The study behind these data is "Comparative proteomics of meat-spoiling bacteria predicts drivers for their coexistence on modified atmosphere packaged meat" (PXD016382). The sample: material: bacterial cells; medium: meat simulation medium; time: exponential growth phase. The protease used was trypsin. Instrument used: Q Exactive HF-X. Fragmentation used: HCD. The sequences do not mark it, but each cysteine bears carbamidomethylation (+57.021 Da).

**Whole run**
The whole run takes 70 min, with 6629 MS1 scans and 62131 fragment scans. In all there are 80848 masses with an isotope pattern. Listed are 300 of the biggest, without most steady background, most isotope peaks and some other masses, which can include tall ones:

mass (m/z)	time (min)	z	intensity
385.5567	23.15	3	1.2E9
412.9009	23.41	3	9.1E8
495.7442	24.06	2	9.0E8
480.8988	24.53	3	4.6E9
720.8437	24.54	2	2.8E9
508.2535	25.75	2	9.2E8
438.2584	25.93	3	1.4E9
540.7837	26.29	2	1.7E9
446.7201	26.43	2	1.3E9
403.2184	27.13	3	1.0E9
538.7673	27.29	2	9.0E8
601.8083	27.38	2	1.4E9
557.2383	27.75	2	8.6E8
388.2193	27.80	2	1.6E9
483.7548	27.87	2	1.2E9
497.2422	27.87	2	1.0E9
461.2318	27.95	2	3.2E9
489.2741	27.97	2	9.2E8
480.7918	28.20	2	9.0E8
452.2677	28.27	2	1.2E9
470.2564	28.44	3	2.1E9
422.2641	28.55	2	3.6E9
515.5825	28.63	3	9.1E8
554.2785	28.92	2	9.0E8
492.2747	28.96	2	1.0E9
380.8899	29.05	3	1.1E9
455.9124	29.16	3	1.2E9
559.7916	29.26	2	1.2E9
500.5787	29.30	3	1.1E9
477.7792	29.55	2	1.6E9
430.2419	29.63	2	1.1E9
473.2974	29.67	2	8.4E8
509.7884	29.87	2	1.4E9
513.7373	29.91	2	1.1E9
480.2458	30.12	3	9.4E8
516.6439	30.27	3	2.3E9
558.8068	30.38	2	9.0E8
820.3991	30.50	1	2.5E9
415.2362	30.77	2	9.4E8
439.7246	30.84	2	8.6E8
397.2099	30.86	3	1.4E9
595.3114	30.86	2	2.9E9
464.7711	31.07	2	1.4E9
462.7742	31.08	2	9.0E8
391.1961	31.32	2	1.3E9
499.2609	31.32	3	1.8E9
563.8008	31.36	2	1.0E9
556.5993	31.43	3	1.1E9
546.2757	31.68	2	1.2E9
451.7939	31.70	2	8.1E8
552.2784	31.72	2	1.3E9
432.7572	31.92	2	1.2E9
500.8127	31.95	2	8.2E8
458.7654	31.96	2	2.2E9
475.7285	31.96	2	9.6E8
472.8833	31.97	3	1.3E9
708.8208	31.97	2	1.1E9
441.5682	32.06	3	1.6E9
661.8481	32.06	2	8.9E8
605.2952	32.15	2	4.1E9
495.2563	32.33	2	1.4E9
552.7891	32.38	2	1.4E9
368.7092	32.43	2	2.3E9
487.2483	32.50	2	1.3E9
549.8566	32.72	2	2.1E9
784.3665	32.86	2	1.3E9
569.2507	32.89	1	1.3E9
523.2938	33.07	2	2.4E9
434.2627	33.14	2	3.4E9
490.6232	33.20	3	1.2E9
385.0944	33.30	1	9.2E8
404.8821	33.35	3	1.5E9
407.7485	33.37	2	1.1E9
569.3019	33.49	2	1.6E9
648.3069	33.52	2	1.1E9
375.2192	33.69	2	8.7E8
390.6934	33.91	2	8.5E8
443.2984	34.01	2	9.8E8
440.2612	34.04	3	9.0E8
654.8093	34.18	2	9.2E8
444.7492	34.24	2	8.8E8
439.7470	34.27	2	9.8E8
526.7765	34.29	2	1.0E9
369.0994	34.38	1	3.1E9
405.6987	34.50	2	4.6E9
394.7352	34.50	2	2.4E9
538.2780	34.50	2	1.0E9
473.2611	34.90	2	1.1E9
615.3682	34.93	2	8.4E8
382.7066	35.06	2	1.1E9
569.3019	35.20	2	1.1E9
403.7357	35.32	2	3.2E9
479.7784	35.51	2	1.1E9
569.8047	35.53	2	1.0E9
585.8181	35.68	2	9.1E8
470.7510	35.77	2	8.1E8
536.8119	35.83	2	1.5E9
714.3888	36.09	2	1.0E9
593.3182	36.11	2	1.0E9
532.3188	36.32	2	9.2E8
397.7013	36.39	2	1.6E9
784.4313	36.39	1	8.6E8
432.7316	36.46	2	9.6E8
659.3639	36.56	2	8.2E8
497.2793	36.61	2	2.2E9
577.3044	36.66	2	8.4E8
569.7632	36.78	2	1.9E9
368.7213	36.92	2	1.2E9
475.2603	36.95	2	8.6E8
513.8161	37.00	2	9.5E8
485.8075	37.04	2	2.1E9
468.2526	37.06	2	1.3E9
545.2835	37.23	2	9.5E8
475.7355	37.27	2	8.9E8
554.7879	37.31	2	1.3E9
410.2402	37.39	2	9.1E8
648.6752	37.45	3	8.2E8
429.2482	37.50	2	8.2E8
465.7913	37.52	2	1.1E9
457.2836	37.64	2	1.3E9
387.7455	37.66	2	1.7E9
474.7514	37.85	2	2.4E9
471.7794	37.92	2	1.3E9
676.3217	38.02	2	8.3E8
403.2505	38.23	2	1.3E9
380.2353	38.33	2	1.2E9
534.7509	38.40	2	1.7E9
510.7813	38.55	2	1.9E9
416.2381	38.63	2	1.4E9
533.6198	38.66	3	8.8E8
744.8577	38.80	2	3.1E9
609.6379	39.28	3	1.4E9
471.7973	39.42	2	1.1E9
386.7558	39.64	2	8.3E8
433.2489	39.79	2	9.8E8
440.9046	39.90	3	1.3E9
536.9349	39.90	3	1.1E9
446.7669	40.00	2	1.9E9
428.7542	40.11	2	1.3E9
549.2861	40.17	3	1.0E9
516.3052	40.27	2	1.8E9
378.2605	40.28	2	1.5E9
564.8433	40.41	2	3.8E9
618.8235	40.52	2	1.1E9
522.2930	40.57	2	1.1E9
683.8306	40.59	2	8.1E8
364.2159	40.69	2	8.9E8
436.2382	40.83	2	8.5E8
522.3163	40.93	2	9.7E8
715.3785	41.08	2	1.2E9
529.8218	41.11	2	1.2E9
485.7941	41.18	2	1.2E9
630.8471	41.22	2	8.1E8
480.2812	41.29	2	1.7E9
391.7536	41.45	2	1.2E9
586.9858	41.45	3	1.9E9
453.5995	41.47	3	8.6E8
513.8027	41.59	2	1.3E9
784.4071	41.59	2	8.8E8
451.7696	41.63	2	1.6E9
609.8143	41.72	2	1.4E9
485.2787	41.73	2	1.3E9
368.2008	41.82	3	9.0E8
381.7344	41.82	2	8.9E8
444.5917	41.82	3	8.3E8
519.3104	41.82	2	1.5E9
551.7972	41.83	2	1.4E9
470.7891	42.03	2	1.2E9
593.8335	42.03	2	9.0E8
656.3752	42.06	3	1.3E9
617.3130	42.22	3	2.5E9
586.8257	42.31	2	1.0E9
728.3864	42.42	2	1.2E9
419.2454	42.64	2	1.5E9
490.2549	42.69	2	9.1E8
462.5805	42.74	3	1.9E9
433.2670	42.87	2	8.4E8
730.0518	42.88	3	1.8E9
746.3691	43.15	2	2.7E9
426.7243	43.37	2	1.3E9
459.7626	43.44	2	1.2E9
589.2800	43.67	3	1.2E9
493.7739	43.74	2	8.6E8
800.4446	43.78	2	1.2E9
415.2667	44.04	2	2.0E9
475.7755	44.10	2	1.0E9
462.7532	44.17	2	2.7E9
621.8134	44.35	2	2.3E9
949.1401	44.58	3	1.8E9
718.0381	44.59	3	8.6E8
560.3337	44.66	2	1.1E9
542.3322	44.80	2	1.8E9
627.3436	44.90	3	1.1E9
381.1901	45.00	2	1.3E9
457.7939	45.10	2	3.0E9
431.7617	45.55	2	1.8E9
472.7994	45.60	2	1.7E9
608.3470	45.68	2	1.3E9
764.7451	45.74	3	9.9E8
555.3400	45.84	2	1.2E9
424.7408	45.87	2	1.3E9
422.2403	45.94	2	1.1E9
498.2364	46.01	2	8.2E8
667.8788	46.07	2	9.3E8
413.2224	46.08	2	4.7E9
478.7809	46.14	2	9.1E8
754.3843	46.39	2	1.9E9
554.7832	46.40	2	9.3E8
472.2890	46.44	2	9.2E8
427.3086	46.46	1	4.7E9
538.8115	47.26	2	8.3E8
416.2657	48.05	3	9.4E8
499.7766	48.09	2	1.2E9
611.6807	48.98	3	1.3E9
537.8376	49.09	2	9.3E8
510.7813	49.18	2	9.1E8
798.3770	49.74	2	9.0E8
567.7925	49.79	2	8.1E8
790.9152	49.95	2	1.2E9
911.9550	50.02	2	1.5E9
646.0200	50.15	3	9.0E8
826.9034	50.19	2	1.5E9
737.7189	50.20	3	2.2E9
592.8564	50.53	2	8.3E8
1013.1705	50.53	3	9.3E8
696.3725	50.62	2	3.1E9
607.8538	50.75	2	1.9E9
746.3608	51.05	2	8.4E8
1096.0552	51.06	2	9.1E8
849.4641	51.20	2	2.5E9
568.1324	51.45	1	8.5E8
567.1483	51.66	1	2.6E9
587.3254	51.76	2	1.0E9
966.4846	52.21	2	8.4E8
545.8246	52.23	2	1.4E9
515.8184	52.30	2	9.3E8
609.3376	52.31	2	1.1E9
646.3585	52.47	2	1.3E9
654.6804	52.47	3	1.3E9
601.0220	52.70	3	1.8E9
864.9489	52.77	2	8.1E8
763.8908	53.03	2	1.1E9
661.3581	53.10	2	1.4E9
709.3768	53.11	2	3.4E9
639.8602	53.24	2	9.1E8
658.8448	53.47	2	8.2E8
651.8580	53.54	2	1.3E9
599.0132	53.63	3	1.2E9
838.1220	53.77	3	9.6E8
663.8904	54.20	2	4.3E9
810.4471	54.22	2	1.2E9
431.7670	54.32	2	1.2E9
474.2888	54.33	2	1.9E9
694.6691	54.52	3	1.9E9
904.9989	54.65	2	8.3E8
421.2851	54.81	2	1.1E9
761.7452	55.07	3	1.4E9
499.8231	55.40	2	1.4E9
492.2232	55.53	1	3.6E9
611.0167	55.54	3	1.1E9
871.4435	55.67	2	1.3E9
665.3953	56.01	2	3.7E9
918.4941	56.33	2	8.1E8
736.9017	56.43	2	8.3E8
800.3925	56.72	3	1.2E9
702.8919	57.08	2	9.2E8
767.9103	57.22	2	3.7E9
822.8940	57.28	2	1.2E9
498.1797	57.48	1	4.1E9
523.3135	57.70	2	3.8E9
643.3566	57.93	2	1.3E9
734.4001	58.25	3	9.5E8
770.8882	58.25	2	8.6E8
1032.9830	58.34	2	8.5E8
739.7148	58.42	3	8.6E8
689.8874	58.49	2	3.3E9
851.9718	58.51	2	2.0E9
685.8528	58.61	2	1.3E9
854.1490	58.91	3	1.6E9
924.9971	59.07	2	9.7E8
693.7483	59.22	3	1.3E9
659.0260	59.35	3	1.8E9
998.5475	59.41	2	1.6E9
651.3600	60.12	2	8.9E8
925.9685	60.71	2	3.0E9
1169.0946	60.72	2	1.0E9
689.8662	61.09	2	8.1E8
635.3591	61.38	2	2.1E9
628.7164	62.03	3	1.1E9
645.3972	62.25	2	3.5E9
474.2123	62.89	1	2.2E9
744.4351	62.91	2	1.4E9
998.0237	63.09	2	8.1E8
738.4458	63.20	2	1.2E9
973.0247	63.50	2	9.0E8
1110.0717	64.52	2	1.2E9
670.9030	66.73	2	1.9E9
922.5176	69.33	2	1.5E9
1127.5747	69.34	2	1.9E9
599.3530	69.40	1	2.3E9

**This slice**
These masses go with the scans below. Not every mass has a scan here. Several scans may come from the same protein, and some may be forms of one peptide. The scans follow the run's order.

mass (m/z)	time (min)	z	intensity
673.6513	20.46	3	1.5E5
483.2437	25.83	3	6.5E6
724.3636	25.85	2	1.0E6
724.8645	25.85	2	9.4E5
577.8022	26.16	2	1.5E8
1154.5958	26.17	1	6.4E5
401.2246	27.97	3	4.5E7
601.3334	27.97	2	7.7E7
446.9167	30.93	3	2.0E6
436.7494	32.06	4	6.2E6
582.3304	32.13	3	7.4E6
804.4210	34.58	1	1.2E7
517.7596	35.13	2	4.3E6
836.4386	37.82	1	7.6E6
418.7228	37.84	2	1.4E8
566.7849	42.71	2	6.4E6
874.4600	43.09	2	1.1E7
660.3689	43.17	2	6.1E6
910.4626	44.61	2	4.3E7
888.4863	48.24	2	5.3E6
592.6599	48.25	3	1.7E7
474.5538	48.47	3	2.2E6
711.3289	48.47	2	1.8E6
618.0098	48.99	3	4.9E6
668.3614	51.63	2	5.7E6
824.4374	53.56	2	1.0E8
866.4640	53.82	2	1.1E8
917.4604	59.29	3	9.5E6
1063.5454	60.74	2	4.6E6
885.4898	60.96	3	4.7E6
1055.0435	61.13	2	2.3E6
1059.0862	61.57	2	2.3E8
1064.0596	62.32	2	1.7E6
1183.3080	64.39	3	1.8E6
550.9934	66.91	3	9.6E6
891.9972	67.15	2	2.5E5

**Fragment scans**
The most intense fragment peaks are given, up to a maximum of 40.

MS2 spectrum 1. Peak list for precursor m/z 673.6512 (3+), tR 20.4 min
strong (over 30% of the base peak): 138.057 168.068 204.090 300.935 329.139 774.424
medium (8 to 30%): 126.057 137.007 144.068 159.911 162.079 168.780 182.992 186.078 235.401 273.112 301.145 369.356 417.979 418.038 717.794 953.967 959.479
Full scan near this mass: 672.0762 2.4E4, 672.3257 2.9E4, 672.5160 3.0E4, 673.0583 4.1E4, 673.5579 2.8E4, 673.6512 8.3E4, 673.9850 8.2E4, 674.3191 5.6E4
Candidate: no confident match

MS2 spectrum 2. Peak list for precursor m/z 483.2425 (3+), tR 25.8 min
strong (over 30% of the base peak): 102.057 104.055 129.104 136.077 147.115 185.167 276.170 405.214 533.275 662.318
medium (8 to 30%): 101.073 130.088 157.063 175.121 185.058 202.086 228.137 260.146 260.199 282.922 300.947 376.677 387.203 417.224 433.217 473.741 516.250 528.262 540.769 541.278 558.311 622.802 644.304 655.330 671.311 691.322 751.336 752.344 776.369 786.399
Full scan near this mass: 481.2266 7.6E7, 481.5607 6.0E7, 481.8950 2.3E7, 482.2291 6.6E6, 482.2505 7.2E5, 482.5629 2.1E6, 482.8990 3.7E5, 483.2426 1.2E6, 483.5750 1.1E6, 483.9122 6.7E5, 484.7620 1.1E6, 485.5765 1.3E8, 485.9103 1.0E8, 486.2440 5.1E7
Candidate: MKLNANNEQETR
Confidence: 98%
Source protein: tRNA threonylcarbamoyladenosine biosynthesis protein TsaE (tsaE, A0AAW9K6X5)
Peak assignments: 175.121 y1, 276.170 y2, 405.214 y3, 533.275 y4, 662.318 y5, 776.369 y6, 260.146 b2, 558.311 b5, 786.399 b7, 387.203 y3-H2O, 516.250 y4-NH3, 644.304 y5-H2O, 655.330 b6-NH3, 228.137 internal LN, 101.073 Imm-Q, 102.057 Imm-E, 104.055 Imm-M

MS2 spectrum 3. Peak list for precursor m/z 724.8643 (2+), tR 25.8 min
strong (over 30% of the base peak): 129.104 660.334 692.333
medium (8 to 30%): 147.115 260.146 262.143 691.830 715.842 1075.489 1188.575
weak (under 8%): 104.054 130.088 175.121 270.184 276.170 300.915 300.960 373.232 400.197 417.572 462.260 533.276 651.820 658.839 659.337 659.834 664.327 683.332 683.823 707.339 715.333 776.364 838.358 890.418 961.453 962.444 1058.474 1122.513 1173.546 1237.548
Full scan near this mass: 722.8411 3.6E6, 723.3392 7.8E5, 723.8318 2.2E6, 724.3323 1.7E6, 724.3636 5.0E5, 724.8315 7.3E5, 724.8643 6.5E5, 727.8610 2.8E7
Candidate: MKLNANNEQETR at M+1
Confidence: 99%
Source protein: tRNA threonylcarbamoyladenosine biosynthesis protein TsaE (tsaE, A0AAW9K6X5)
Peak assignments: 175.121 y1, 276.170 y2, 533.276 y4, 776.364 y6, 961.453 y8, 1075.489 y9, 1188.575 y10, 658.839 y11^2+, 260.146 b2, 373.232 b3, 715.842 precursor-NH3^2+, 104.054 Imm-M, 659.337 y11^2+ isotope, 659.834 y11^2+ 2nd isotope

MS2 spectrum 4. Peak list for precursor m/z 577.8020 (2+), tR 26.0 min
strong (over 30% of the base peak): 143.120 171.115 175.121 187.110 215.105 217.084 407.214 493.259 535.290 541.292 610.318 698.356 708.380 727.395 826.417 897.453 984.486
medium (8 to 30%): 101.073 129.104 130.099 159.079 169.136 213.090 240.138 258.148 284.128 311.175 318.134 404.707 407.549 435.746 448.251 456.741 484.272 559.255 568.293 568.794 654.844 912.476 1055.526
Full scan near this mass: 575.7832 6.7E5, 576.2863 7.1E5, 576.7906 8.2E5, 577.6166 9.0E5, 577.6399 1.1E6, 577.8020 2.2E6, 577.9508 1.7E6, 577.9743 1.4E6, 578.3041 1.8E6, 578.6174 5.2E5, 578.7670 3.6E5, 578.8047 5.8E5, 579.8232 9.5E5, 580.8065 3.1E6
Candidate: VASAQYSATTR
Confidence: 99%
Source protein: NlpC/P60 family protein (RAK27_08895, A0AAW9JQM7)
Peak assignments: 175.121 y1, 535.290 y5, 698.356 y6, 826.417 y7, 897.453 y8, 984.486 y9, 1055.526 y10, 171.115 b2, 258.148 b3, 404.707 y7-H2O^2+, 240.138 b3-H2O, 311.175 b4-H2O, 143.120 a2, 568.794 precursor-H2O^2+, 159.079 internal AS, 101.073 Imm-Q

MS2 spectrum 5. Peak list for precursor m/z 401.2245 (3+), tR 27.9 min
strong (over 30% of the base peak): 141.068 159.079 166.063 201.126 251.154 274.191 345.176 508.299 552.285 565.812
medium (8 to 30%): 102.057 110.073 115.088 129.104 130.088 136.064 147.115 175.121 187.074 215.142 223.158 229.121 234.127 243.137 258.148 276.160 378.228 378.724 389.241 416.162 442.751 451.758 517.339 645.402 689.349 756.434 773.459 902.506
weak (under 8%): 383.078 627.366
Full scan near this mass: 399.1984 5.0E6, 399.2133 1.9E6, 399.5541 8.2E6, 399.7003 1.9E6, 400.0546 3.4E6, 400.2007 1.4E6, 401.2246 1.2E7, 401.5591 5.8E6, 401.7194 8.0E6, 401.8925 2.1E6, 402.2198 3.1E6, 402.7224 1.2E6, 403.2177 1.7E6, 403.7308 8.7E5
Candidate: ADLEQQKLEK
Confidence: 99%
Source protein: NlpC/P60 family protein (RAK27_08895, A0AAW9JQM7)
Peak assignments: 147.115 y1, 276.160 y2, 389.241 y3, 517.339 y4, 645.402 y5, 773.459 y6, 902.506 y7, 451.758 y7^2+, 508.299 y8^2+, 565.812 y9^2+, 187.074 b2, 129.104 y1-H2O, 130.088 y1-NH3, 258.148 y2-H2O, 756.434 y6-NH3, 378.228 y6-H2O^2+, 378.724 y6-NH3^2+, 442.751 y7-H2O^2+, 159.079 a2, 102.057 Imm-E

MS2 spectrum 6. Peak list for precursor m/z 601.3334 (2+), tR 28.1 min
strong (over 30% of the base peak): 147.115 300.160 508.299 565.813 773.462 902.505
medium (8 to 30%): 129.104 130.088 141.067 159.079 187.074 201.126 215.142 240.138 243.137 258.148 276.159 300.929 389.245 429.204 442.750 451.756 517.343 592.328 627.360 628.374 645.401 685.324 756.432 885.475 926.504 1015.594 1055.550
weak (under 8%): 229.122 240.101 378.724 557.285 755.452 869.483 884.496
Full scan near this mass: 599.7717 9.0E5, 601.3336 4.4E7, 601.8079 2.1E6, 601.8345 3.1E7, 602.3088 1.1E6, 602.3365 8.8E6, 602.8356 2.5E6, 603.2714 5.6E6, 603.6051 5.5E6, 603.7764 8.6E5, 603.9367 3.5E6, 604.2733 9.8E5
The same neutral mass as scan 5, in a different charge state and at about the same time. Recurring here: that scan's y3, y4, y5, y6, y7, y7^2+, y8^2+ and y9^2+.
Candidate: ADLEQQKLEK
Confidence: 99%
Source protein: NlpC/P60 family protein (RAK27_08895, A0AAW9JQM7)
Peak assignments: 147.115 y1, 276.159 y2, 389.245 y3, 517.343 y4, 645.401 y5, 773.462 y6, 902.505 y7, 451.756 y7^2+, 1015.594 y8, 508.299 y8^2+, 565.813 y9^2+, 187.074 b2, 300.160 b3, 429.204 b4, 685.324 b6, 926.504 b8, 1055.550 b9, 129.104 y1-H2O, 130.088 y1-NH3, 258.148 y2-H2O, 628.374 y5-NH3, 755.452 y6-H2O, 756.432 y6-NH3, 378.724 y6-NH3^2+, 884.496 y7-H2O, 885.475 y7-NH3, 442.750 y7-H2O^2+, 159.079 a2, 592.328 precursor-H2O^2+, 201.126 internal DL-CO, 215.142 internal LE-CO, 229.122 internal DL, 243.137 internal LE

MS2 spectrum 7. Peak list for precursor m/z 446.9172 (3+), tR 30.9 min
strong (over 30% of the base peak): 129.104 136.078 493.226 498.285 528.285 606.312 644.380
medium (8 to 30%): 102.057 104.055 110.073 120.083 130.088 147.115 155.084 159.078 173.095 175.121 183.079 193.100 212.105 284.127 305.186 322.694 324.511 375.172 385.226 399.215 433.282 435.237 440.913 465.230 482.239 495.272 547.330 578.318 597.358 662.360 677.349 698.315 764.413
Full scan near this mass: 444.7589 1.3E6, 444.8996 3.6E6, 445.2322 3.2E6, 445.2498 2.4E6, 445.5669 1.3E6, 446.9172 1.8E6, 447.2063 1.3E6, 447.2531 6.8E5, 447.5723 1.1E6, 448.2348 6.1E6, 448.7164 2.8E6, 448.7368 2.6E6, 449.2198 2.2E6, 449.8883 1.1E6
Candidate: EPFHIAPNKTGK
Confidence: 90%
Source protein: Metallophosphoesterase (RAK27_02250, A0AAW9JPI2)
Peak assignments: 147.115 y1, 305.186 y3, 433.282 y4, 547.330 y5, 644.380 y6, 322.694 y6^2+, 129.104 y1-H2O, 130.088 y1-NH3, 493.226 b4-H2O, 606.312 b5-H2O, 677.349 b6-H2O, 102.057 a1, 440.913 precursor-H2O^3+, 110.073 Imm-H, 120.083 Imm-F

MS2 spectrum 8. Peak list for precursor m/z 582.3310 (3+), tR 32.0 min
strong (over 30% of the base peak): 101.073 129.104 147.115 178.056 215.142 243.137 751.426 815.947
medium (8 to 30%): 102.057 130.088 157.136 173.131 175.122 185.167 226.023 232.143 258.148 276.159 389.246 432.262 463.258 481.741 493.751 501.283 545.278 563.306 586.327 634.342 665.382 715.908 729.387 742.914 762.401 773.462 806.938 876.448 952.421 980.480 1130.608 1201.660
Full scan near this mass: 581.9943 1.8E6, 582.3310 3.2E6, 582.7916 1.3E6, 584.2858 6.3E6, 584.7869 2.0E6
Candidate: LEATKADLEQQKLEK at M+1
Confidence: 99%
Source protein: NlpC/P60 family protein (RAK27_08895, A0AAW9JQM7)
Peak assignments: 147.115 y1, 276.159 y2, 389.246 y3, 773.462 y6, 1201.660 y10, 665.382 y11^2+, 715.908 y12^2+, 751.426 y13^2+, 501.283 y13^3+, 815.947 y14^2+, 243.137 b2, 729.387 b7, 129.104 y1-H2O, 130.088 y1-NH3, 258.148 y2-H2O, 742.914 y13-NH3^2+, 806.938 y14-H2O^2+, 215.142 a2, 101.073 Imm-Q, 102.057 Imm-E

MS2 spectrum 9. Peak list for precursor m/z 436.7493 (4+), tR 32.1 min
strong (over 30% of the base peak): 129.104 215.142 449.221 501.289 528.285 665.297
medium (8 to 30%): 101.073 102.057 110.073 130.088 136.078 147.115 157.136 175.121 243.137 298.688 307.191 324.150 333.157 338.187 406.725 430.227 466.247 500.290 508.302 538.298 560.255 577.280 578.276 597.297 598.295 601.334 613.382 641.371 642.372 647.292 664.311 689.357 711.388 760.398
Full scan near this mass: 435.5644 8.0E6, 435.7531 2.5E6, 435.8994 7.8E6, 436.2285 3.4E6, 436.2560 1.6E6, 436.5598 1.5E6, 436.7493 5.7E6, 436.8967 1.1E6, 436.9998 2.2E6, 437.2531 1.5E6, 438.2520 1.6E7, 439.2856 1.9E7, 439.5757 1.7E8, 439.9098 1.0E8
Candidate: LEATKADLEQQKLEK
Confidence: 90%
Source protein: NlpC/P60 family protein (RAK27_08895, A0AAW9JQM7)
Peak assignments: 147.115 y1, 508.302 y8^2+, 601.334 y10^2+, 243.137 b2, 130.088 y1-NH3, 215.142 a2

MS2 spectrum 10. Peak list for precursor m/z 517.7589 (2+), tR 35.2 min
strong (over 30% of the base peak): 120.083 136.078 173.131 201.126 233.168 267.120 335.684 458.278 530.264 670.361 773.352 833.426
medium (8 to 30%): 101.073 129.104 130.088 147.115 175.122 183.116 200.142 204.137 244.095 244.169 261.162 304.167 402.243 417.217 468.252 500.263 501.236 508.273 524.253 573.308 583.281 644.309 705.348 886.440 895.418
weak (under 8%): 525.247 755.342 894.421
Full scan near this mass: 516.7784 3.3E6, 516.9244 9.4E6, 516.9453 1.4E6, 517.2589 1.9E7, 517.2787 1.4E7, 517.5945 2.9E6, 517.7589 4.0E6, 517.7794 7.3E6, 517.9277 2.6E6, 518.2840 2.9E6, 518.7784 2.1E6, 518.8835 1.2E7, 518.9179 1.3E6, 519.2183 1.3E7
Candidate: FLENPEER at M+1
Confidence: 99%
Source protein: Metallophosphoesterase (RAK27_02250, A0AAW9JPI2)
Peak assignments: 175.122 y1, 304.167 y2, 530.264 y4, 644.309 y5, 773.352 y6, 886.440 y7, 261.162 b2, 755.342 y6-H2O, 233.168 a2, 120.083 Imm-F

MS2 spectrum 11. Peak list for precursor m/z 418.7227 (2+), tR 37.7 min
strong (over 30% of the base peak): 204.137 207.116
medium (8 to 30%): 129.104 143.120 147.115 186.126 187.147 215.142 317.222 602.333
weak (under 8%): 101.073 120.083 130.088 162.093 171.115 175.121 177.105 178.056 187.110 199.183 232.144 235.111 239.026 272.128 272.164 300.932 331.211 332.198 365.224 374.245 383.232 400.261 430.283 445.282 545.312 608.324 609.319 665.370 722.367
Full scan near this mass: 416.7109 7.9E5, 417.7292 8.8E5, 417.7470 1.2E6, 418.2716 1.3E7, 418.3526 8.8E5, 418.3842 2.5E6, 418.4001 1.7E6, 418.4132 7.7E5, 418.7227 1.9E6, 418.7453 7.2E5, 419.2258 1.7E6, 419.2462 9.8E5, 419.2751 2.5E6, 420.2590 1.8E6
Candidate: SFGDVVGR
Confidence: 99%
Source protein: NlpC/P60 family protein (RAK27_08895, A0AAW9JQM7)
Peak assignments: 175.121 y1, 232.144 y2, 331.211 y3, 430.283 y4, 545.312 y5, 602.333 y6, 235.111 b2, 207.116 a2, 272.128 internal GDV, 120.083 Imm-F

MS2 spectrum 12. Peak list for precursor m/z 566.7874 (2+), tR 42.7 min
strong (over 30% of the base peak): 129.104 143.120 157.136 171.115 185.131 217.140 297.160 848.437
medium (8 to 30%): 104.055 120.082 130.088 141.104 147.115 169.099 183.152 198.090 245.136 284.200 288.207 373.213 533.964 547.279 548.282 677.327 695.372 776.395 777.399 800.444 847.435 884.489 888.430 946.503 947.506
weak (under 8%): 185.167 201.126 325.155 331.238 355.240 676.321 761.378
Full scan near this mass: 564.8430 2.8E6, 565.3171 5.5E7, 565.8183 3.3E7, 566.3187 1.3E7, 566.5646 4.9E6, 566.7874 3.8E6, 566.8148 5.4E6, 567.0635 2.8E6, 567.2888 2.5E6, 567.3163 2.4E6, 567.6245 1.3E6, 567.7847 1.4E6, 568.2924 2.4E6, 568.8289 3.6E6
Candidate: MLTNWNPEK
Confidence: 90%
Source protein: Metallophosphoesterase (RAK27_02250, A0AAW9JPI2)
Peak assignments: 147.115 y1, 373.213 y3, 888.430 y7, 245.136 b2, 130.088 y1-NH3, 217.140 a2, 104.055 Imm-M

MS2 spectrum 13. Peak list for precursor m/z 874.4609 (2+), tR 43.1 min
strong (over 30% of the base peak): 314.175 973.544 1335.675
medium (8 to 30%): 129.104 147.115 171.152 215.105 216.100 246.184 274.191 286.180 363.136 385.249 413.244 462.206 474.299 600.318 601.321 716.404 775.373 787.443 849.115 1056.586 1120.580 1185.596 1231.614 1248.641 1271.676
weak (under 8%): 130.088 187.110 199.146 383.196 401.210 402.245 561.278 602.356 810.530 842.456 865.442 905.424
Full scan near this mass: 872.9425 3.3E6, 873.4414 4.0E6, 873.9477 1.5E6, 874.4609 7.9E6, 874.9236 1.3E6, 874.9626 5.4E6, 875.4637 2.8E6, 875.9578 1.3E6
Candidate: VDVVSQM[+15.9949]VSANQDLVK
Confidence: 99%
Source protein: NlpC/P60 family protein (RAK27_08895, A0AAW9JQM7)
Peak assignments: 147.115 y1, 246.184 y2, 474.299 y4, 602.356 y5, 716.404 y6, 787.443 y7, 973.544 y9, 1120.580 y10, 1248.641 y11, 1335.675 y12, 215.105 b2, 314.175 b3, 413.244 b4, 775.373 b7, 129.104 y1-H2O, 130.088 y1-NH3, 1056.586 y10-CH4SO, 1231.614 y11-NH3, 1271.676 y12-CH4SO, 187.110 a2, 286.180 a3, 385.249 a4, 842.456 precursor-CH4SO^2+, 171.152 internal VV-CO, 199.146 internal VV, 216.100 internal SQ, 363.136 internal SQM[+15.9949], 401.210 internal DVVS, 462.206 internal VSQM[+15.9949]

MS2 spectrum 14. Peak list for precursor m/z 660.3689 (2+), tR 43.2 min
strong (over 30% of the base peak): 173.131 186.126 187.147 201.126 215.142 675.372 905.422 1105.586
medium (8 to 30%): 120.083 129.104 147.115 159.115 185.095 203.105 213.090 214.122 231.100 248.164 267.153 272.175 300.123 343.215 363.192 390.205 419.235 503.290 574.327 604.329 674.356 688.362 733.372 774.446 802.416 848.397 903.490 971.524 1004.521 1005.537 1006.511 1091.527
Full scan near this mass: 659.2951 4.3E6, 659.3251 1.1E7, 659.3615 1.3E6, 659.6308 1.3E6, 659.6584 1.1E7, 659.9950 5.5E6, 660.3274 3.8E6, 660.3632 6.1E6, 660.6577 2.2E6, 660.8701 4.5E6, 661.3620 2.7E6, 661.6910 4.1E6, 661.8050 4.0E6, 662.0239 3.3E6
Candidate: TLTTEVTALNEK
Confidence: 99%
Source protein: NlpC/P60 family protein (RAK27_08895, A0AAW9JQM7)
Peak assignments: 147.115 y1, 390.205 y3, 503.290 y4, 574.327 y5, 675.372 y6, 774.446 y7, 903.490 y8, 1105.586 y10, 215.142 b2, 129.104 y1-H2O, 187.147 a2

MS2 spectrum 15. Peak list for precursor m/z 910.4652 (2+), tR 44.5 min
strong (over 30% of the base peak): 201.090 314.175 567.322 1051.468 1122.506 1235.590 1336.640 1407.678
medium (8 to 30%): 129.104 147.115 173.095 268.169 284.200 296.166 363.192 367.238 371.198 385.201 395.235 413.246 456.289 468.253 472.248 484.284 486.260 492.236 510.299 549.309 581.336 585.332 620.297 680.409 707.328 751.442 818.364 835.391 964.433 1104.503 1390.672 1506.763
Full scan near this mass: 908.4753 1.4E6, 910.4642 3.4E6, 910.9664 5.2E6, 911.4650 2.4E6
Candidate: EAIVATLASEQSGAESEK
Confidence: 99%
Source protein: NlpC/P60 family protein (RAK27_08895, A0AAW9JQM7)
Peak assignments: 147.115 y1, 363.192 y3, 492.236 y4, 620.297 y6, 707.328 y7, 835.391 y8, 964.433 y9, 1051.468 y10, 1122.506 y11, 1235.590 y12, 1336.640 y13, 1407.678 y14, 201.090 b2, 314.175 b3, 413.246 b4, 484.284 b5, 585.332 b6, 129.104 y1-H2O, 818.364 y8-NH3, 1104.503 y11-H2O, 296.166 b3-H2O, 395.235 b4-H2O, 567.322 b6-H2O, 680.409 b7-H2O, 751.442 b8-H2O, 173.095 a2, 456.289 a5, 284.200 internal AIV

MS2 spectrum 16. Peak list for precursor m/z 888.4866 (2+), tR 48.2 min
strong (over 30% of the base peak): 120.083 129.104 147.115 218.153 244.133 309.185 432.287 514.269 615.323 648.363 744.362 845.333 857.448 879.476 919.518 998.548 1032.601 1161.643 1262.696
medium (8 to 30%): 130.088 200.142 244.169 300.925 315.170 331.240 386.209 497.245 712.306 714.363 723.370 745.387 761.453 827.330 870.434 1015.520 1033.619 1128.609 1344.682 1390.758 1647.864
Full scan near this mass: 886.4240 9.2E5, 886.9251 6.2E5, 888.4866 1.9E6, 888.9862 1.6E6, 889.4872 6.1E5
Candidate: KDAAQTEIGTITDTIAK
Confidence: 99%
Source protein: NlpC/P60 family protein (RAK27_08895, A0AAW9JQM7)
Peak assignments: 147.115 y1, 218.153 y2, 331.240 y3, 432.287 y4, 648.363 y6, 761.453 y7, 919.518 y9, 1032.601 y10, 1161.643 y11, 1262.696 y12, 1390.758 y13, 1647.864 y16, 244.133 b2, 315.170 b3, 386.209 b4, 514.269 b5, 744.362 b7, 857.448 b8, 1015.520 b10, 1128.609 b11, 615.323 b12^2+, 1344.682 b13, 723.370 b14^2+, 129.104 y1-H2O, 130.088 y1-NH3, 200.142 y2-H2O, 497.245 b5-NH3, 714.363 b14-H2O^2+, 879.476 precursor-H2O^2+

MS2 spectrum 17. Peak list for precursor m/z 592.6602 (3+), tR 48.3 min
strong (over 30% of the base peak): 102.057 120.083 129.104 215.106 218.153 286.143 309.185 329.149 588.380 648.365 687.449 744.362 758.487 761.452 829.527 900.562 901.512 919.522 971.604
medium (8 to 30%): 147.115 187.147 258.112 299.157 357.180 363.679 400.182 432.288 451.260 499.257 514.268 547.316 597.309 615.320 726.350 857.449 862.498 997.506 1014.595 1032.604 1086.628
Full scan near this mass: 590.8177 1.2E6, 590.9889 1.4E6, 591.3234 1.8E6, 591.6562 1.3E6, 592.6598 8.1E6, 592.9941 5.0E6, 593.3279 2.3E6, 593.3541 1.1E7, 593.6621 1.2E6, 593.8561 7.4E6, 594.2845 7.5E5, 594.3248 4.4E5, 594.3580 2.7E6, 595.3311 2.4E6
The same neutral mass as scan 16, in a different charge state and at about the same time. Shared peaks include scan 16's b8, y1, y2, y4, y6, y7, y9 and y10.
Candidate: KDAAQTEIGTITDTIAK
Confidence: 99%
Source protein: NlpC/P60 family protein (RAK27_08895, A0AAW9JQM7)
Peak assignments: 147.115 y1, 218.153 y2, 432.288 y4, 547.316 y5, 648.365 y6, 761.452 y7, 862.498 y8, 919.522 y9, 1032.604 y10, 514.268 b5, 615.320 b6, 744.362 b7, 857.449 b8, 129.104 y1-H2O, 901.512 y9-H2O, 451.260 y9-H2O^2+, 1014.595 y10-H2O, 597.309 b6-H2O, 299.157 b6-H2O^2+, 726.350 b7-H2O, 363.679 b7-H2O^2+, 997.506 b10-H2O, 499.257 b10-H2O^2+, 258.112 internal DAA, 102.057 Imm-E
Likely co-fragmented peptide: VDAAAAVGTLVAK, 2+, precursor 593.35. Ions: 215.106 b2, 286.143 b3, 357.180 b4, 588.380 y6, 687.449 y7, 758.487 y8, 829.527 y9, 900.562 y10, 971.604 y11, 1086.628 y12

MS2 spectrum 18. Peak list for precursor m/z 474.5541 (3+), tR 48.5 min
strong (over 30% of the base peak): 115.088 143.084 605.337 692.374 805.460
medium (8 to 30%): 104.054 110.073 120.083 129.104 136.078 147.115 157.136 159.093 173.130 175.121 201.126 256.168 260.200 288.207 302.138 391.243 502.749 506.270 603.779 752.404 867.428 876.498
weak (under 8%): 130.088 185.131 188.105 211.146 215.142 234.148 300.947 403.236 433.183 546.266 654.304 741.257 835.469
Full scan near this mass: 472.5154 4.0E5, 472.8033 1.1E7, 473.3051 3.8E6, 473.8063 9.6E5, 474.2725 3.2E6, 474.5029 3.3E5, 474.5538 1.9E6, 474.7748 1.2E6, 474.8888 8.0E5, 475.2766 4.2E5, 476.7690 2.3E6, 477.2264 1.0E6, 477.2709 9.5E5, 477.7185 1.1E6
Candidate: NTSDHDFMWIR
Confidence: 99%
Source protein: Metallophosphoesterase (RAK27_02250, A0AAW9JPI2)
Peak assignments: 175.121 y1, 288.207 y2, 752.404 y5, 867.428 y6, 502.749 y7^2+, 603.779 y9^2+, 654.304 y10^2+, 188.105 a2, 104.054 Imm-M, 110.073 Imm-H, 120.083 Imm-F, 159.093 Imm-W
Likely co-fragmented peptide: AALSVDMLK, 2+, precursor 474.27. Ions: 143.084 b2, 147.115 y1, 256.168 b3, 260.200 y2, 391.243 y3, 506.270 y4, 605.337 y5, 692.374 y6, 805.460 y7, 876.498 y8

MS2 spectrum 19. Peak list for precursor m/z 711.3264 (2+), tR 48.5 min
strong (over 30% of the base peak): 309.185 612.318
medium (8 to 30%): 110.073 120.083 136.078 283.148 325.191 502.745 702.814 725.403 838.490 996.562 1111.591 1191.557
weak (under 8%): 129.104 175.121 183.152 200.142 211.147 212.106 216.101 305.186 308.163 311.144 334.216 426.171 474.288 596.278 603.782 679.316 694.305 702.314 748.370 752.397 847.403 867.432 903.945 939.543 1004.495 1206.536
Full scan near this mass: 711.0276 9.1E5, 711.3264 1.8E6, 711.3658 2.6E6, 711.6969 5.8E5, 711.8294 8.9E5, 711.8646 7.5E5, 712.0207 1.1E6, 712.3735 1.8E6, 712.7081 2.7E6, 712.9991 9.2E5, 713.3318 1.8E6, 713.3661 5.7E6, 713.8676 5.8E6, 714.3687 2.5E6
The same neutral mass as scan 18, at another charge and at about the same time. Shared peaks include scan 18's y1, y5, y6, y7^2+ and y9^2+.
Candidate: NTSDHDFMWIR
Confidence: 99%
Source protein: Metallophosphoesterase (RAK27_02250, A0AAW9JPI2)
Peak assignments: 175.121 y1, 474.288 y3, 752.397 y5, 867.432 y6, 1004.495 y7, 502.745 y7^2+, 1206.536 y9, 603.782 y9^2+, 216.101 b2, 702.314 precursor-H2O^2+, 702.814 precursor-NH3^2+, 110.073 Imm-H, 120.083 Imm-F
Likely co-fragmented peptide: YFDGTIIPENPR, 2+, precursor 711.37. Ions: 311.144 b2, 426.171 b3, 612.318 y5, 725.403 y6, 838.490 y7, 939.543 y8, 996.562 y9, 1111.591 y10

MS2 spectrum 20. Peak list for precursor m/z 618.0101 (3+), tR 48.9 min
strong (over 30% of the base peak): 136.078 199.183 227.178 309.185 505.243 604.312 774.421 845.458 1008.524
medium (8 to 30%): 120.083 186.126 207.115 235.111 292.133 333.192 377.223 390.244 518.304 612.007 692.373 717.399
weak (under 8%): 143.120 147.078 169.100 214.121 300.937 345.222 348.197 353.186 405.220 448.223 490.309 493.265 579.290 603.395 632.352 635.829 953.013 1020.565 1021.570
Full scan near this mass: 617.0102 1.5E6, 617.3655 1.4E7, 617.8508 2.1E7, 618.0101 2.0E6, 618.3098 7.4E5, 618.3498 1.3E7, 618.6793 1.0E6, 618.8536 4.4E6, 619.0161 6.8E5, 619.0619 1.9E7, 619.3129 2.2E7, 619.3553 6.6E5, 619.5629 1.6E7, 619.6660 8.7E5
Candidate: QQLVLIGDLGDRGENPK
Confidence: 75%
Not ruled out: other (confidence 25%)
Source protein: Metallophosphoesterase (RAK27_02250, A0AAW9JPI2), if the peptide is right
Peak assignments: 493.265 y9^2+, 579.290 y11^2+, 635.829 y12^2+, 692.373 y13^2+, 353.186 b3-NH3, 1020.565 b10-NH3, 612.007 precursor-H2O^3+, 1021.570 b10-NH3 isotope

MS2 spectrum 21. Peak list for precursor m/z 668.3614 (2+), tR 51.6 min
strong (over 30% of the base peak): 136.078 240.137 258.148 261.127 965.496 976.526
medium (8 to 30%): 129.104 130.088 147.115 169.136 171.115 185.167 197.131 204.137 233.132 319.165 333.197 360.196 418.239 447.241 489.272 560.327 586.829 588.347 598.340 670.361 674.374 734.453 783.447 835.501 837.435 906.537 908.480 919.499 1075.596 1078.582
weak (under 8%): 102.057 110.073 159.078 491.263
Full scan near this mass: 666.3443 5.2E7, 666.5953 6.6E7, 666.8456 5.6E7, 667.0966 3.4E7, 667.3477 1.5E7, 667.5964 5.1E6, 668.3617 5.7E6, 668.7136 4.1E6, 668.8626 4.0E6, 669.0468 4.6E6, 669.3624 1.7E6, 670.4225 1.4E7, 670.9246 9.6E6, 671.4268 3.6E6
Candidate: YPVGSMLVAVDGK
Confidence: 99%
Source protein: GNAT family N-acetyltransferase (RAK27_12330, A0AAW9K860)
Peak assignments: 147.115 y1, 204.137 y2, 319.165 y3, 418.239 y4, 489.272 y5, 588.347 y6, 919.499 y9, 976.526 y10, 1075.596 y11, 586.829 y12^2+, 261.127 b2, 360.196 b3, 129.104 y1-H2O, 130.088 y1-NH3, 233.132 a2, 136.078 Imm-Y
Likely co-fragmented peptide: GTVIGAYNLNWK, 2+, precursor 668.37. Ions: 159.078 b2, 258.148 b3, 333.197 y2, 447.241 y3, 560.327 y4, 674.374 y5, 837.435 y6, 908.480 y7, 965.496 y8, 1078.582 y9

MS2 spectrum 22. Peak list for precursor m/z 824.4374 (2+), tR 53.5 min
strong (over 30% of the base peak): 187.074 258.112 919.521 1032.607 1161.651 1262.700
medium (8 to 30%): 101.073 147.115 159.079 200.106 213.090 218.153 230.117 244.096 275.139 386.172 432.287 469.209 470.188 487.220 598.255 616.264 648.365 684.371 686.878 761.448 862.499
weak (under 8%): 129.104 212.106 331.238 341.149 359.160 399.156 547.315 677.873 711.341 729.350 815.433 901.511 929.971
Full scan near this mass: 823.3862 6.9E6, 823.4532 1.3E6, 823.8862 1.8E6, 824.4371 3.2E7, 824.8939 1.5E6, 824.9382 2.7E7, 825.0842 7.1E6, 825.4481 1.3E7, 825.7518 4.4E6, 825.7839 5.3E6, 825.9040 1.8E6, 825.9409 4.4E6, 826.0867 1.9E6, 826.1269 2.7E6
Relative to scan 16, the neutral mass is about 128.10 Da lighter. Shared peaks include scan 16's y3, y4, y6, y7, y9, y10, y11 and y12. Moved by the same mass: that scan's b3 to 187.074 (b2 here), b4 to 258.112 (b3 here), b5 to 386.172 (b4 here), b7 to 616.264 (b6 here), b8 to 729.350 (b7 here).
Candidate: DAAQTEIGTITDTIAK
Confidence: 99%
Source protein: NlpC/P60 family protein (RAK27_08895, A0AAW9JQM7)
Peak assignments: 147.115 y1, 218.153 y2, 331.238 y3, 432.287 y4, 547.315 y5, 648.365 y6, 761.448 y7, 862.499 y8, 919.521 y9, 1032.607 y10, 1161.651 y11, 1262.700 y12, 187.074 b2, 258.112 b3, 386.172 b4, 487.220 b5, 616.264 b6, 729.350 b7, 129.104 y1-H2O, 901.511 y9-H2O, 686.878 y13-H2O^2+, 469.209 b5-H2O, 598.255 b6-H2O, 711.341 b7-H2O, 159.079 a2, 230.117 a3, 815.433 precursor-H2O^2+, 200.106 internal AQ, 341.149 internal QTE-H2O, 359.160 internal QTE, 101.073 Imm-Q

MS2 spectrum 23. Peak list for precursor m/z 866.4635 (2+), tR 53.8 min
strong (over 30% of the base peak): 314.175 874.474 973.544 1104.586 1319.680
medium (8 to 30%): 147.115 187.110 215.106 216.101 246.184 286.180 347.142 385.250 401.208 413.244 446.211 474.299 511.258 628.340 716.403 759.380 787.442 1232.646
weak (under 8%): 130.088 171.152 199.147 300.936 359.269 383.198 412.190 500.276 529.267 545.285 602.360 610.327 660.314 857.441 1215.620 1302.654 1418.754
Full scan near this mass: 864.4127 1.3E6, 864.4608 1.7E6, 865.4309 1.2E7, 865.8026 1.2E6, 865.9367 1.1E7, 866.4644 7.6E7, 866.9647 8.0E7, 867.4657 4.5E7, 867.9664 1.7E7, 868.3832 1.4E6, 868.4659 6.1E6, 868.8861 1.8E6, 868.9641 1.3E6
Against scan 13, this peptide measures about 15.99 Da lighter. The peaks in common include scan 13's b4, y1, y2, y4, y5, y6, y7 and y9. Moved by the same mass: scan 13's b7 to 759.380, y10 to 1104.586, y11 to 1232.646, y12 to 1319.680.
Candidate: VDVVSQMVSANQDLVK
Confidence: 99%
Source protein: NlpC/P60 family protein (RAK27_08895, A0AAW9JQM7)
Peak assignments: 147.115 y1, 246.184 y2, 359.269 y3, 474.299 y4, 602.360 y5, 716.403 y6, 787.442 y7, 874.474 y8, 973.544 y9, 1104.586 y10, 1232.646 y11, 1319.680 y12, 1418.754 y13, 215.106 b2, 314.175 b3, 413.244 b4, 500.276 b5, 628.340 b6, 759.380 b7, 130.088 y1-NH3, 1215.620 y11-NH3, 1302.654 y12-NH3, 610.327 b6-H2O, 187.110 a2, 286.180 a3, 385.250 a4, 171.152 internal VV-CO, 199.147 internal VV, 216.101 internal SQ, 347.142 internal SQM, 401.208 internal DVVS, 446.211 internal VSQM

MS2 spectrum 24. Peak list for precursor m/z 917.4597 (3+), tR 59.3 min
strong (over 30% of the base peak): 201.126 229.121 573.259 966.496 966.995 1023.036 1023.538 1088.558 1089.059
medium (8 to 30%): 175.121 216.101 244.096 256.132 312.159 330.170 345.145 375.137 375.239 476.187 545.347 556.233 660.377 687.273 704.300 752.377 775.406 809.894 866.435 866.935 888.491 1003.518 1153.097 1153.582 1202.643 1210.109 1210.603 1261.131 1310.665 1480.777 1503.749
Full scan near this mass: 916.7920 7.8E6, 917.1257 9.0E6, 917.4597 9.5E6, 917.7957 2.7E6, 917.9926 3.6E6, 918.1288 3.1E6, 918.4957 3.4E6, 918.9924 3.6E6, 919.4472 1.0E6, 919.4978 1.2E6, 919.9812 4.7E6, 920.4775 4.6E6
Candidate: no reliable match

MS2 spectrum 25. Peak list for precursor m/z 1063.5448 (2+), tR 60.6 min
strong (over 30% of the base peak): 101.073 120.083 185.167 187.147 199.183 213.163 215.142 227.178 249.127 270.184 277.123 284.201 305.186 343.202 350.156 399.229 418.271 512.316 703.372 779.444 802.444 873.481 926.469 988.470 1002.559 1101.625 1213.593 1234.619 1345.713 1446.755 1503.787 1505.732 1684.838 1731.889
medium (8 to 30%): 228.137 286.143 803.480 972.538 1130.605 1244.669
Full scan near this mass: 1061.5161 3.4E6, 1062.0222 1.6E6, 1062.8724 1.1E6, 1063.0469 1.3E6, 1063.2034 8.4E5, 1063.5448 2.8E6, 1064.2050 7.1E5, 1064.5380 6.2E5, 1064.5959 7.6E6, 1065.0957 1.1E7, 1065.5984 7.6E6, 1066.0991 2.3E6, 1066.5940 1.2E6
Candidate: TIQVNGDTQNYIDFVLSAK
Confidence: 80%
Not ruled out: other (confidence 20%)
Source protein: NlpC/P60 family protein (RAK27_08895, A0AAW9JQM7), if the peptide is right
Peak assignments: 305.186 y3, 418.271 y4, 779.444 y7, 1684.838 y15, 215.142 b2, 343.202 b3, 187.147 a2, 101.073 Imm-Q, 120.083 Imm-F

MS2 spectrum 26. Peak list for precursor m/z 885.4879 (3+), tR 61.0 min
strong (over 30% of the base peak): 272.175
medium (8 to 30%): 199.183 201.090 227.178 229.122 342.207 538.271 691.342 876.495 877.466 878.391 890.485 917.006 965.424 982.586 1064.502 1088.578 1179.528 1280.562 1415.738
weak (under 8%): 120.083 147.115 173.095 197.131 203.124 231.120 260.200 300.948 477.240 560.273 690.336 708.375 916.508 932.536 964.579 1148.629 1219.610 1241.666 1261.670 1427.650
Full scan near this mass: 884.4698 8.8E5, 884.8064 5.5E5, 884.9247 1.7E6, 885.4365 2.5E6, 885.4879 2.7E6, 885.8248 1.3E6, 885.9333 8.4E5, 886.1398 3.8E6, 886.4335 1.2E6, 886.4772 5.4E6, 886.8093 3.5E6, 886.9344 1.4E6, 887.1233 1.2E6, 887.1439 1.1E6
Candidate: IIVFGHTITPSLNGDNVTTDLWIK
Confidence: 60%
Not ruled out: other (confidence 40%)
Source protein: Metallophosphoesterase (RAK27_02250, A0AAW9JPI2), if the peptide is right
Peak assignments: 147.115 y1, 260.200 y2, 876.495 y7, 1261.670 y11, 227.178 b2, 982.586 b9, 964.579 b9-H2O, 199.183 a2, 120.083 Imm-F
Likely co-fragmented peptide: EHSALPELPPGLPVMPTEFQPELK, 3+, precursor 886.14. Ions: 538.271 b5, 1088.578 y9, 1219.610 y10, 1241.666 b12, 1415.738 y12

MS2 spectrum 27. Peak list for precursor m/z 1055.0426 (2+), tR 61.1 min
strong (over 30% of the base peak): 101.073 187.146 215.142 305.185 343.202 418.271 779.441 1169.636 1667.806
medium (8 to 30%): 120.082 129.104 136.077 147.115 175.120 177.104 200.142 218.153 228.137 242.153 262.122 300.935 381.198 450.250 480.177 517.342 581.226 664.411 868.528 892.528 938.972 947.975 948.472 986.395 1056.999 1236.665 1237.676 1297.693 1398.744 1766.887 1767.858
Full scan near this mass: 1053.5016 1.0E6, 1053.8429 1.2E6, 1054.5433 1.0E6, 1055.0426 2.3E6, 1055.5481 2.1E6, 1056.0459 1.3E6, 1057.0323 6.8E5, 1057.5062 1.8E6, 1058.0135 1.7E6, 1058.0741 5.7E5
Candidate: TIQVN[-17.0265]GDTQNYIDFVLSAK
Confidence: 70%
Not ruled out: other (confidence 30%)
Source protein: NlpC/P60 family protein (RAK27_08895, A0AAW9JQM7), if the peptide is right
Peak assignments: 147.115 y1, 218.153 y2, 305.185 y3, 418.271 y4, 517.342 y5, 664.411 y6, 779.441 y7, 892.528 y8, 1169.636 y10, 1297.693 y11, 1398.744 y12, 1667.806 y15, 1766.887 y16, 947.975 y17^2+, 215.142 b2, 343.202 b3, 129.104 y1-H2O, 200.142 y2-H2O, 938.972 y17-H2O^2+, 187.146 a2, 228.137 internal QV, 242.153 internal IQ, 101.073 Imm-Q, 120.082 Imm-F, 136.077 Imm-Y, 948.472 y17^2+ isotope

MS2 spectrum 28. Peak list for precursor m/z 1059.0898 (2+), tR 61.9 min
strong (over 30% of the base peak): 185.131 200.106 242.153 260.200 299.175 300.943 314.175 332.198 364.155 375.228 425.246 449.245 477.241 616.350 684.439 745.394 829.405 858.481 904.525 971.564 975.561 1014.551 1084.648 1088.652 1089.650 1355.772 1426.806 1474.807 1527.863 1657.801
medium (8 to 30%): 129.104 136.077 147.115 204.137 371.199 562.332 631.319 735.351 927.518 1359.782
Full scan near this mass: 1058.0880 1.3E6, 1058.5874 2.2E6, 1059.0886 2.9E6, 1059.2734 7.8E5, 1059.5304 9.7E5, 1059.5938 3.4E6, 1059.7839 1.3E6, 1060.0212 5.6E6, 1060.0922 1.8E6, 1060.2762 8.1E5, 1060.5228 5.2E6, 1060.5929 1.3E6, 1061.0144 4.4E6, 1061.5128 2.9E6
Candidate: LAEYLTAGDVILLEGNLGAGK
Confidence: 99%
Source protein: tRNA threonylcarbamoyladenosine biosynthesis protein TsaE (tsaE, A0AAW9K6X5)
Peak assignments: 147.115 y1, 204.137 y2, 332.198 y4, 616.350 y7, 745.394 y8, 858.481 y9, 971.564 y10, 1084.648 y11, 1355.772 y14, 1426.806 y15, 1527.863 y16, 185.131 b2, 314.175 b3, 477.241 b4, 129.104 y1-H2O, 449.245 a4, 299.175 internal LGAG, 364.155 internal AEY, 136.077 Imm-Y
Likely co-fragmented peptide: AGLEASLDNGVLAGYPLVDIK, 2+, precursor 1058.09. Ions: 242.153 b3, 260.200 y2, 371.199 b4, 375.228 y3, 684.439 y6, 904.525 y8, 975.561 y9, 1088.652 y10

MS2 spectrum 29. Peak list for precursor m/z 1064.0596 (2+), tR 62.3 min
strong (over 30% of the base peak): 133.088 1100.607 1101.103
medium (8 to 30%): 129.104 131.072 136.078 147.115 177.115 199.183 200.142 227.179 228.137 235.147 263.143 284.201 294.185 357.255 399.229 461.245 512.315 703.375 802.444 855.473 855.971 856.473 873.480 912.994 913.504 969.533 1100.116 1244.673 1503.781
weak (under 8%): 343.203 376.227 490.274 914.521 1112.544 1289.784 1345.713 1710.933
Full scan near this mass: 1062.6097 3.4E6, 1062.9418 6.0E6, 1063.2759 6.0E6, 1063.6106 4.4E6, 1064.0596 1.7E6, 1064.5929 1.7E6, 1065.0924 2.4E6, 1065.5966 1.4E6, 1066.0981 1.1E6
Candidate: no reliable match

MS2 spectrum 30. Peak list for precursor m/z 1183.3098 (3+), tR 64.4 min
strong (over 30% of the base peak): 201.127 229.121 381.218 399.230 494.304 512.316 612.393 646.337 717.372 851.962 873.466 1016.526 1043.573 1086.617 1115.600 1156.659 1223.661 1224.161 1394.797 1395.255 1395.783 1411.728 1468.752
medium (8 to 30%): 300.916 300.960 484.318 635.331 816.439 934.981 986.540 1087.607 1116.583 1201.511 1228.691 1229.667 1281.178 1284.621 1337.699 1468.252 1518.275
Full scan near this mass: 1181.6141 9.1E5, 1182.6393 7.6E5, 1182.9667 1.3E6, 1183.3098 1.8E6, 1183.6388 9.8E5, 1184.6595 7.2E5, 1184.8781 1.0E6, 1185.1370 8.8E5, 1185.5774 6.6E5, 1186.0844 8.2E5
Candidate: EVLGLVNFNN[+0.9840]PSPLAAHSETWLLGIGVASQAQGR at M+1
Confidence: 50%
Not ruled out: EVLGLVNFNNPSPLAAHSETWLLGIGVASQAQGR at M+2 (confidence 20%); EVLGLVNFN[+0.9840]NPSPLAAHSETWLLGIGVASQAQGR at M+1 (confidence 10%); EVLGLVN[+0.9840]FNNPSPLAAHSETWLLGIGVASQAQGR at M+1 (confidence 10%)
Source protein: GNAT family N-acetyltransferase (RAK27_12330, A0AAW9K860)
Peak assignments, taking the likeliest candidate: 646.337 y6, 717.372 y7, 816.439 y8, 873.466 y9, 1043.573 y11, 1156.659 y12, 1223.661 y24^2+, 1411.728 y27^2+, 1468.752 y28^2+, 1518.275 y29^2+, 229.121 b2, 399.230 b4, 512.316 b5, 986.540 b9, 1281.178 b24^2+, 1337.699 b25^2+, 381.218 b4-H2O, 494.304 b5-H2O, 201.127 a2, 484.318 a5, 1224.161 y24^2+ isotope

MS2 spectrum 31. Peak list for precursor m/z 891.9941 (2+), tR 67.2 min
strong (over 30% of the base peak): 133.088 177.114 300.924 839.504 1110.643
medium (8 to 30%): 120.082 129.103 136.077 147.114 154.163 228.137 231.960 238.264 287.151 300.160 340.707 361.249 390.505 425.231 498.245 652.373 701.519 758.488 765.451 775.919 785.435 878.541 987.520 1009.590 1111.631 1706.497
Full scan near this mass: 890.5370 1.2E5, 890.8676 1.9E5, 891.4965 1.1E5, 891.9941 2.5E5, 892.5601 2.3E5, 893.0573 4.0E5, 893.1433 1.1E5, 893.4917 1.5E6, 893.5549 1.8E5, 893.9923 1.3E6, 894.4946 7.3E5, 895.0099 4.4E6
Candidate: unidentified

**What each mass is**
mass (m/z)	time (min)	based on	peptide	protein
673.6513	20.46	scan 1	not assigned	-
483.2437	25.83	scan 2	MKLNANNEQETR	tsaE
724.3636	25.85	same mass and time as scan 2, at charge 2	MKLNANNEQETR	tsaE
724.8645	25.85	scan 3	MKLNANNEQETR at M+1	tsaE
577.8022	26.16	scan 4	VASAQYSATTR	NlpC/P60 family protein (A0AAW9JQM7)
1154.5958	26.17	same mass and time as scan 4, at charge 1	VASAQYSATTR	NlpC/P60 family protein (A0AAW9JQM7)
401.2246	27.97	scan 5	ADLEQQKLEK	NlpC/P60 family protein (A0AAW9JQM7)
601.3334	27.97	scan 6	ADLEQQKLEK	NlpC/P60 family protein (A0AAW9JQM7)
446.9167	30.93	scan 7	EPFHIAPNKTGK	Metallophosphoesterase (A0AAW9JPI2)
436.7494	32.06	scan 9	LEATKADLEQQKLEK	NlpC/P60 family protein (A0AAW9JQM7)
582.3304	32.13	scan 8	LEATKADLEQQKLEK at M+1	NlpC/P60 family protein (A0AAW9JQM7)
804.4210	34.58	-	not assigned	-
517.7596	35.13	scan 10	FLENPEER at M+1	Metallophosphoesterase (A0AAW9JPI2)
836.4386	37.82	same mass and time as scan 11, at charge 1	SFGDVVGR	NlpC/P60 family protein (A0AAW9JQM7)
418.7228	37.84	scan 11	SFGDVVGR	NlpC/P60 family protein (A0AAW9JQM7)
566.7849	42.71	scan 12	MLTNWNPEK	Metallophosphoesterase (A0AAW9JPI2)
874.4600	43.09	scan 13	VDVVSQM[+15.9949]VSANQDLVK	NlpC/P60 family protein (A0AAW9JQM7)
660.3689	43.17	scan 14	TLTTEVTALNEK	NlpC/P60 family protein (A0AAW9JQM7)
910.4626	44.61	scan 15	EAIVATLASEQSGAESEK	NlpC/P60 family protein (A0AAW9JQM7)
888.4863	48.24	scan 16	KDAAQTEIGTITDTIAK	NlpC/P60 family protein (A0AAW9JQM7)
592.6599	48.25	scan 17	KDAAQTEIGTITDTIAK	NlpC/P60 family protein (A0AAW9JQM7)
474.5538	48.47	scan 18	NTSDHDFMWIR	Metallophosphoesterase (A0AAW9JPI2)
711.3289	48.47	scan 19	NTSDHDFMWIR	Metallophosphoesterase (A0AAW9JPI2)
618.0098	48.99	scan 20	QQLVLIGDLGDRGENPK (uncertain)	Metallophosphoesterase (A0AAW9JPI2), if the peptide is right
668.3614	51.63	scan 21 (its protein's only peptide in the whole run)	YPVGSMLVAVDGK	GNAT family N-acetyltransferase (A0AAW9K860) (rests on one peptide)
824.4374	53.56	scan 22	DAAQTEIGTITDTIAK	NlpC/P60 family protein (A0AAW9JQM7)
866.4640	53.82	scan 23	VDVVSQMVSANQDLVK	NlpC/P60 family protein (A0AAW9JQM7)
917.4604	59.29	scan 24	not assigned	-
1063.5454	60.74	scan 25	TIQVNGDTQNYIDFVLSAK (uncertain)	NlpC/P60 family protein (A0AAW9JQM7), if the peptide is right
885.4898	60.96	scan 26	IIVFGHTITPSLNGDNVTTDLWIK (uncertain)	Metallophosphoesterase (A0AAW9JPI2), if the peptide is right
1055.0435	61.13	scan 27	TIQVN[-17.0265]GDTQNYIDFVLSAK (uncertain)	NlpC/P60 family protein (A0AAW9JQM7), if the peptide is right
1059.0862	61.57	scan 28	LAEYLTAGDVILLEGNLGAGK	tsaE
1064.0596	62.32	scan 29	not assigned	-
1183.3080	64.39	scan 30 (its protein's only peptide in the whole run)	EVLGLVNFNN[+0.9840]PSPLAAHSETWLLGIGVASQAQGR at M+1 (uncertain)	GNAT family N-acetyltransferase (A0AAW9K860) (rests on one peptide)
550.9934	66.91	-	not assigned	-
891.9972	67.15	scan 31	not assigned	-

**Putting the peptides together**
- Scans 2, 3 and 28: 2 peptides of tRNA threonylcarbamoyladenosine biosynthesis protein TsaE (tsaE, A0AAW9K6X5). These scans cover residues 1-12 and 18-38 of its 154 residues.
- Scans 4, 5, 6, 8, 9, 11, 13, 14, 15, 16, 17, 22 and 23: 9 peptides of NlpC/P60 family protein (RAK27_08895, A0AAW9JQM7). These scans cover residues 47-63, 84-95, 128-151, 181-213 and 312-322 of its 384 residues. Scans 25 and 27 may belong here too.
- Scans 7, 10, 12, 18 and 19: 4 peptides of Metallophosphoesterase (RAK27_02250, A0AAW9JPI2). These scans cover residues 21-29, 75-82 and 155-177 of its 244 residues. Scans 20 and 26 may belong here too.
- Scans 21 and 30: 2 peptides of GNAT family N-acetyltransferase (RAK27_12330, A0AAW9K860). These scans cover residues 45-91 of its 159 residues.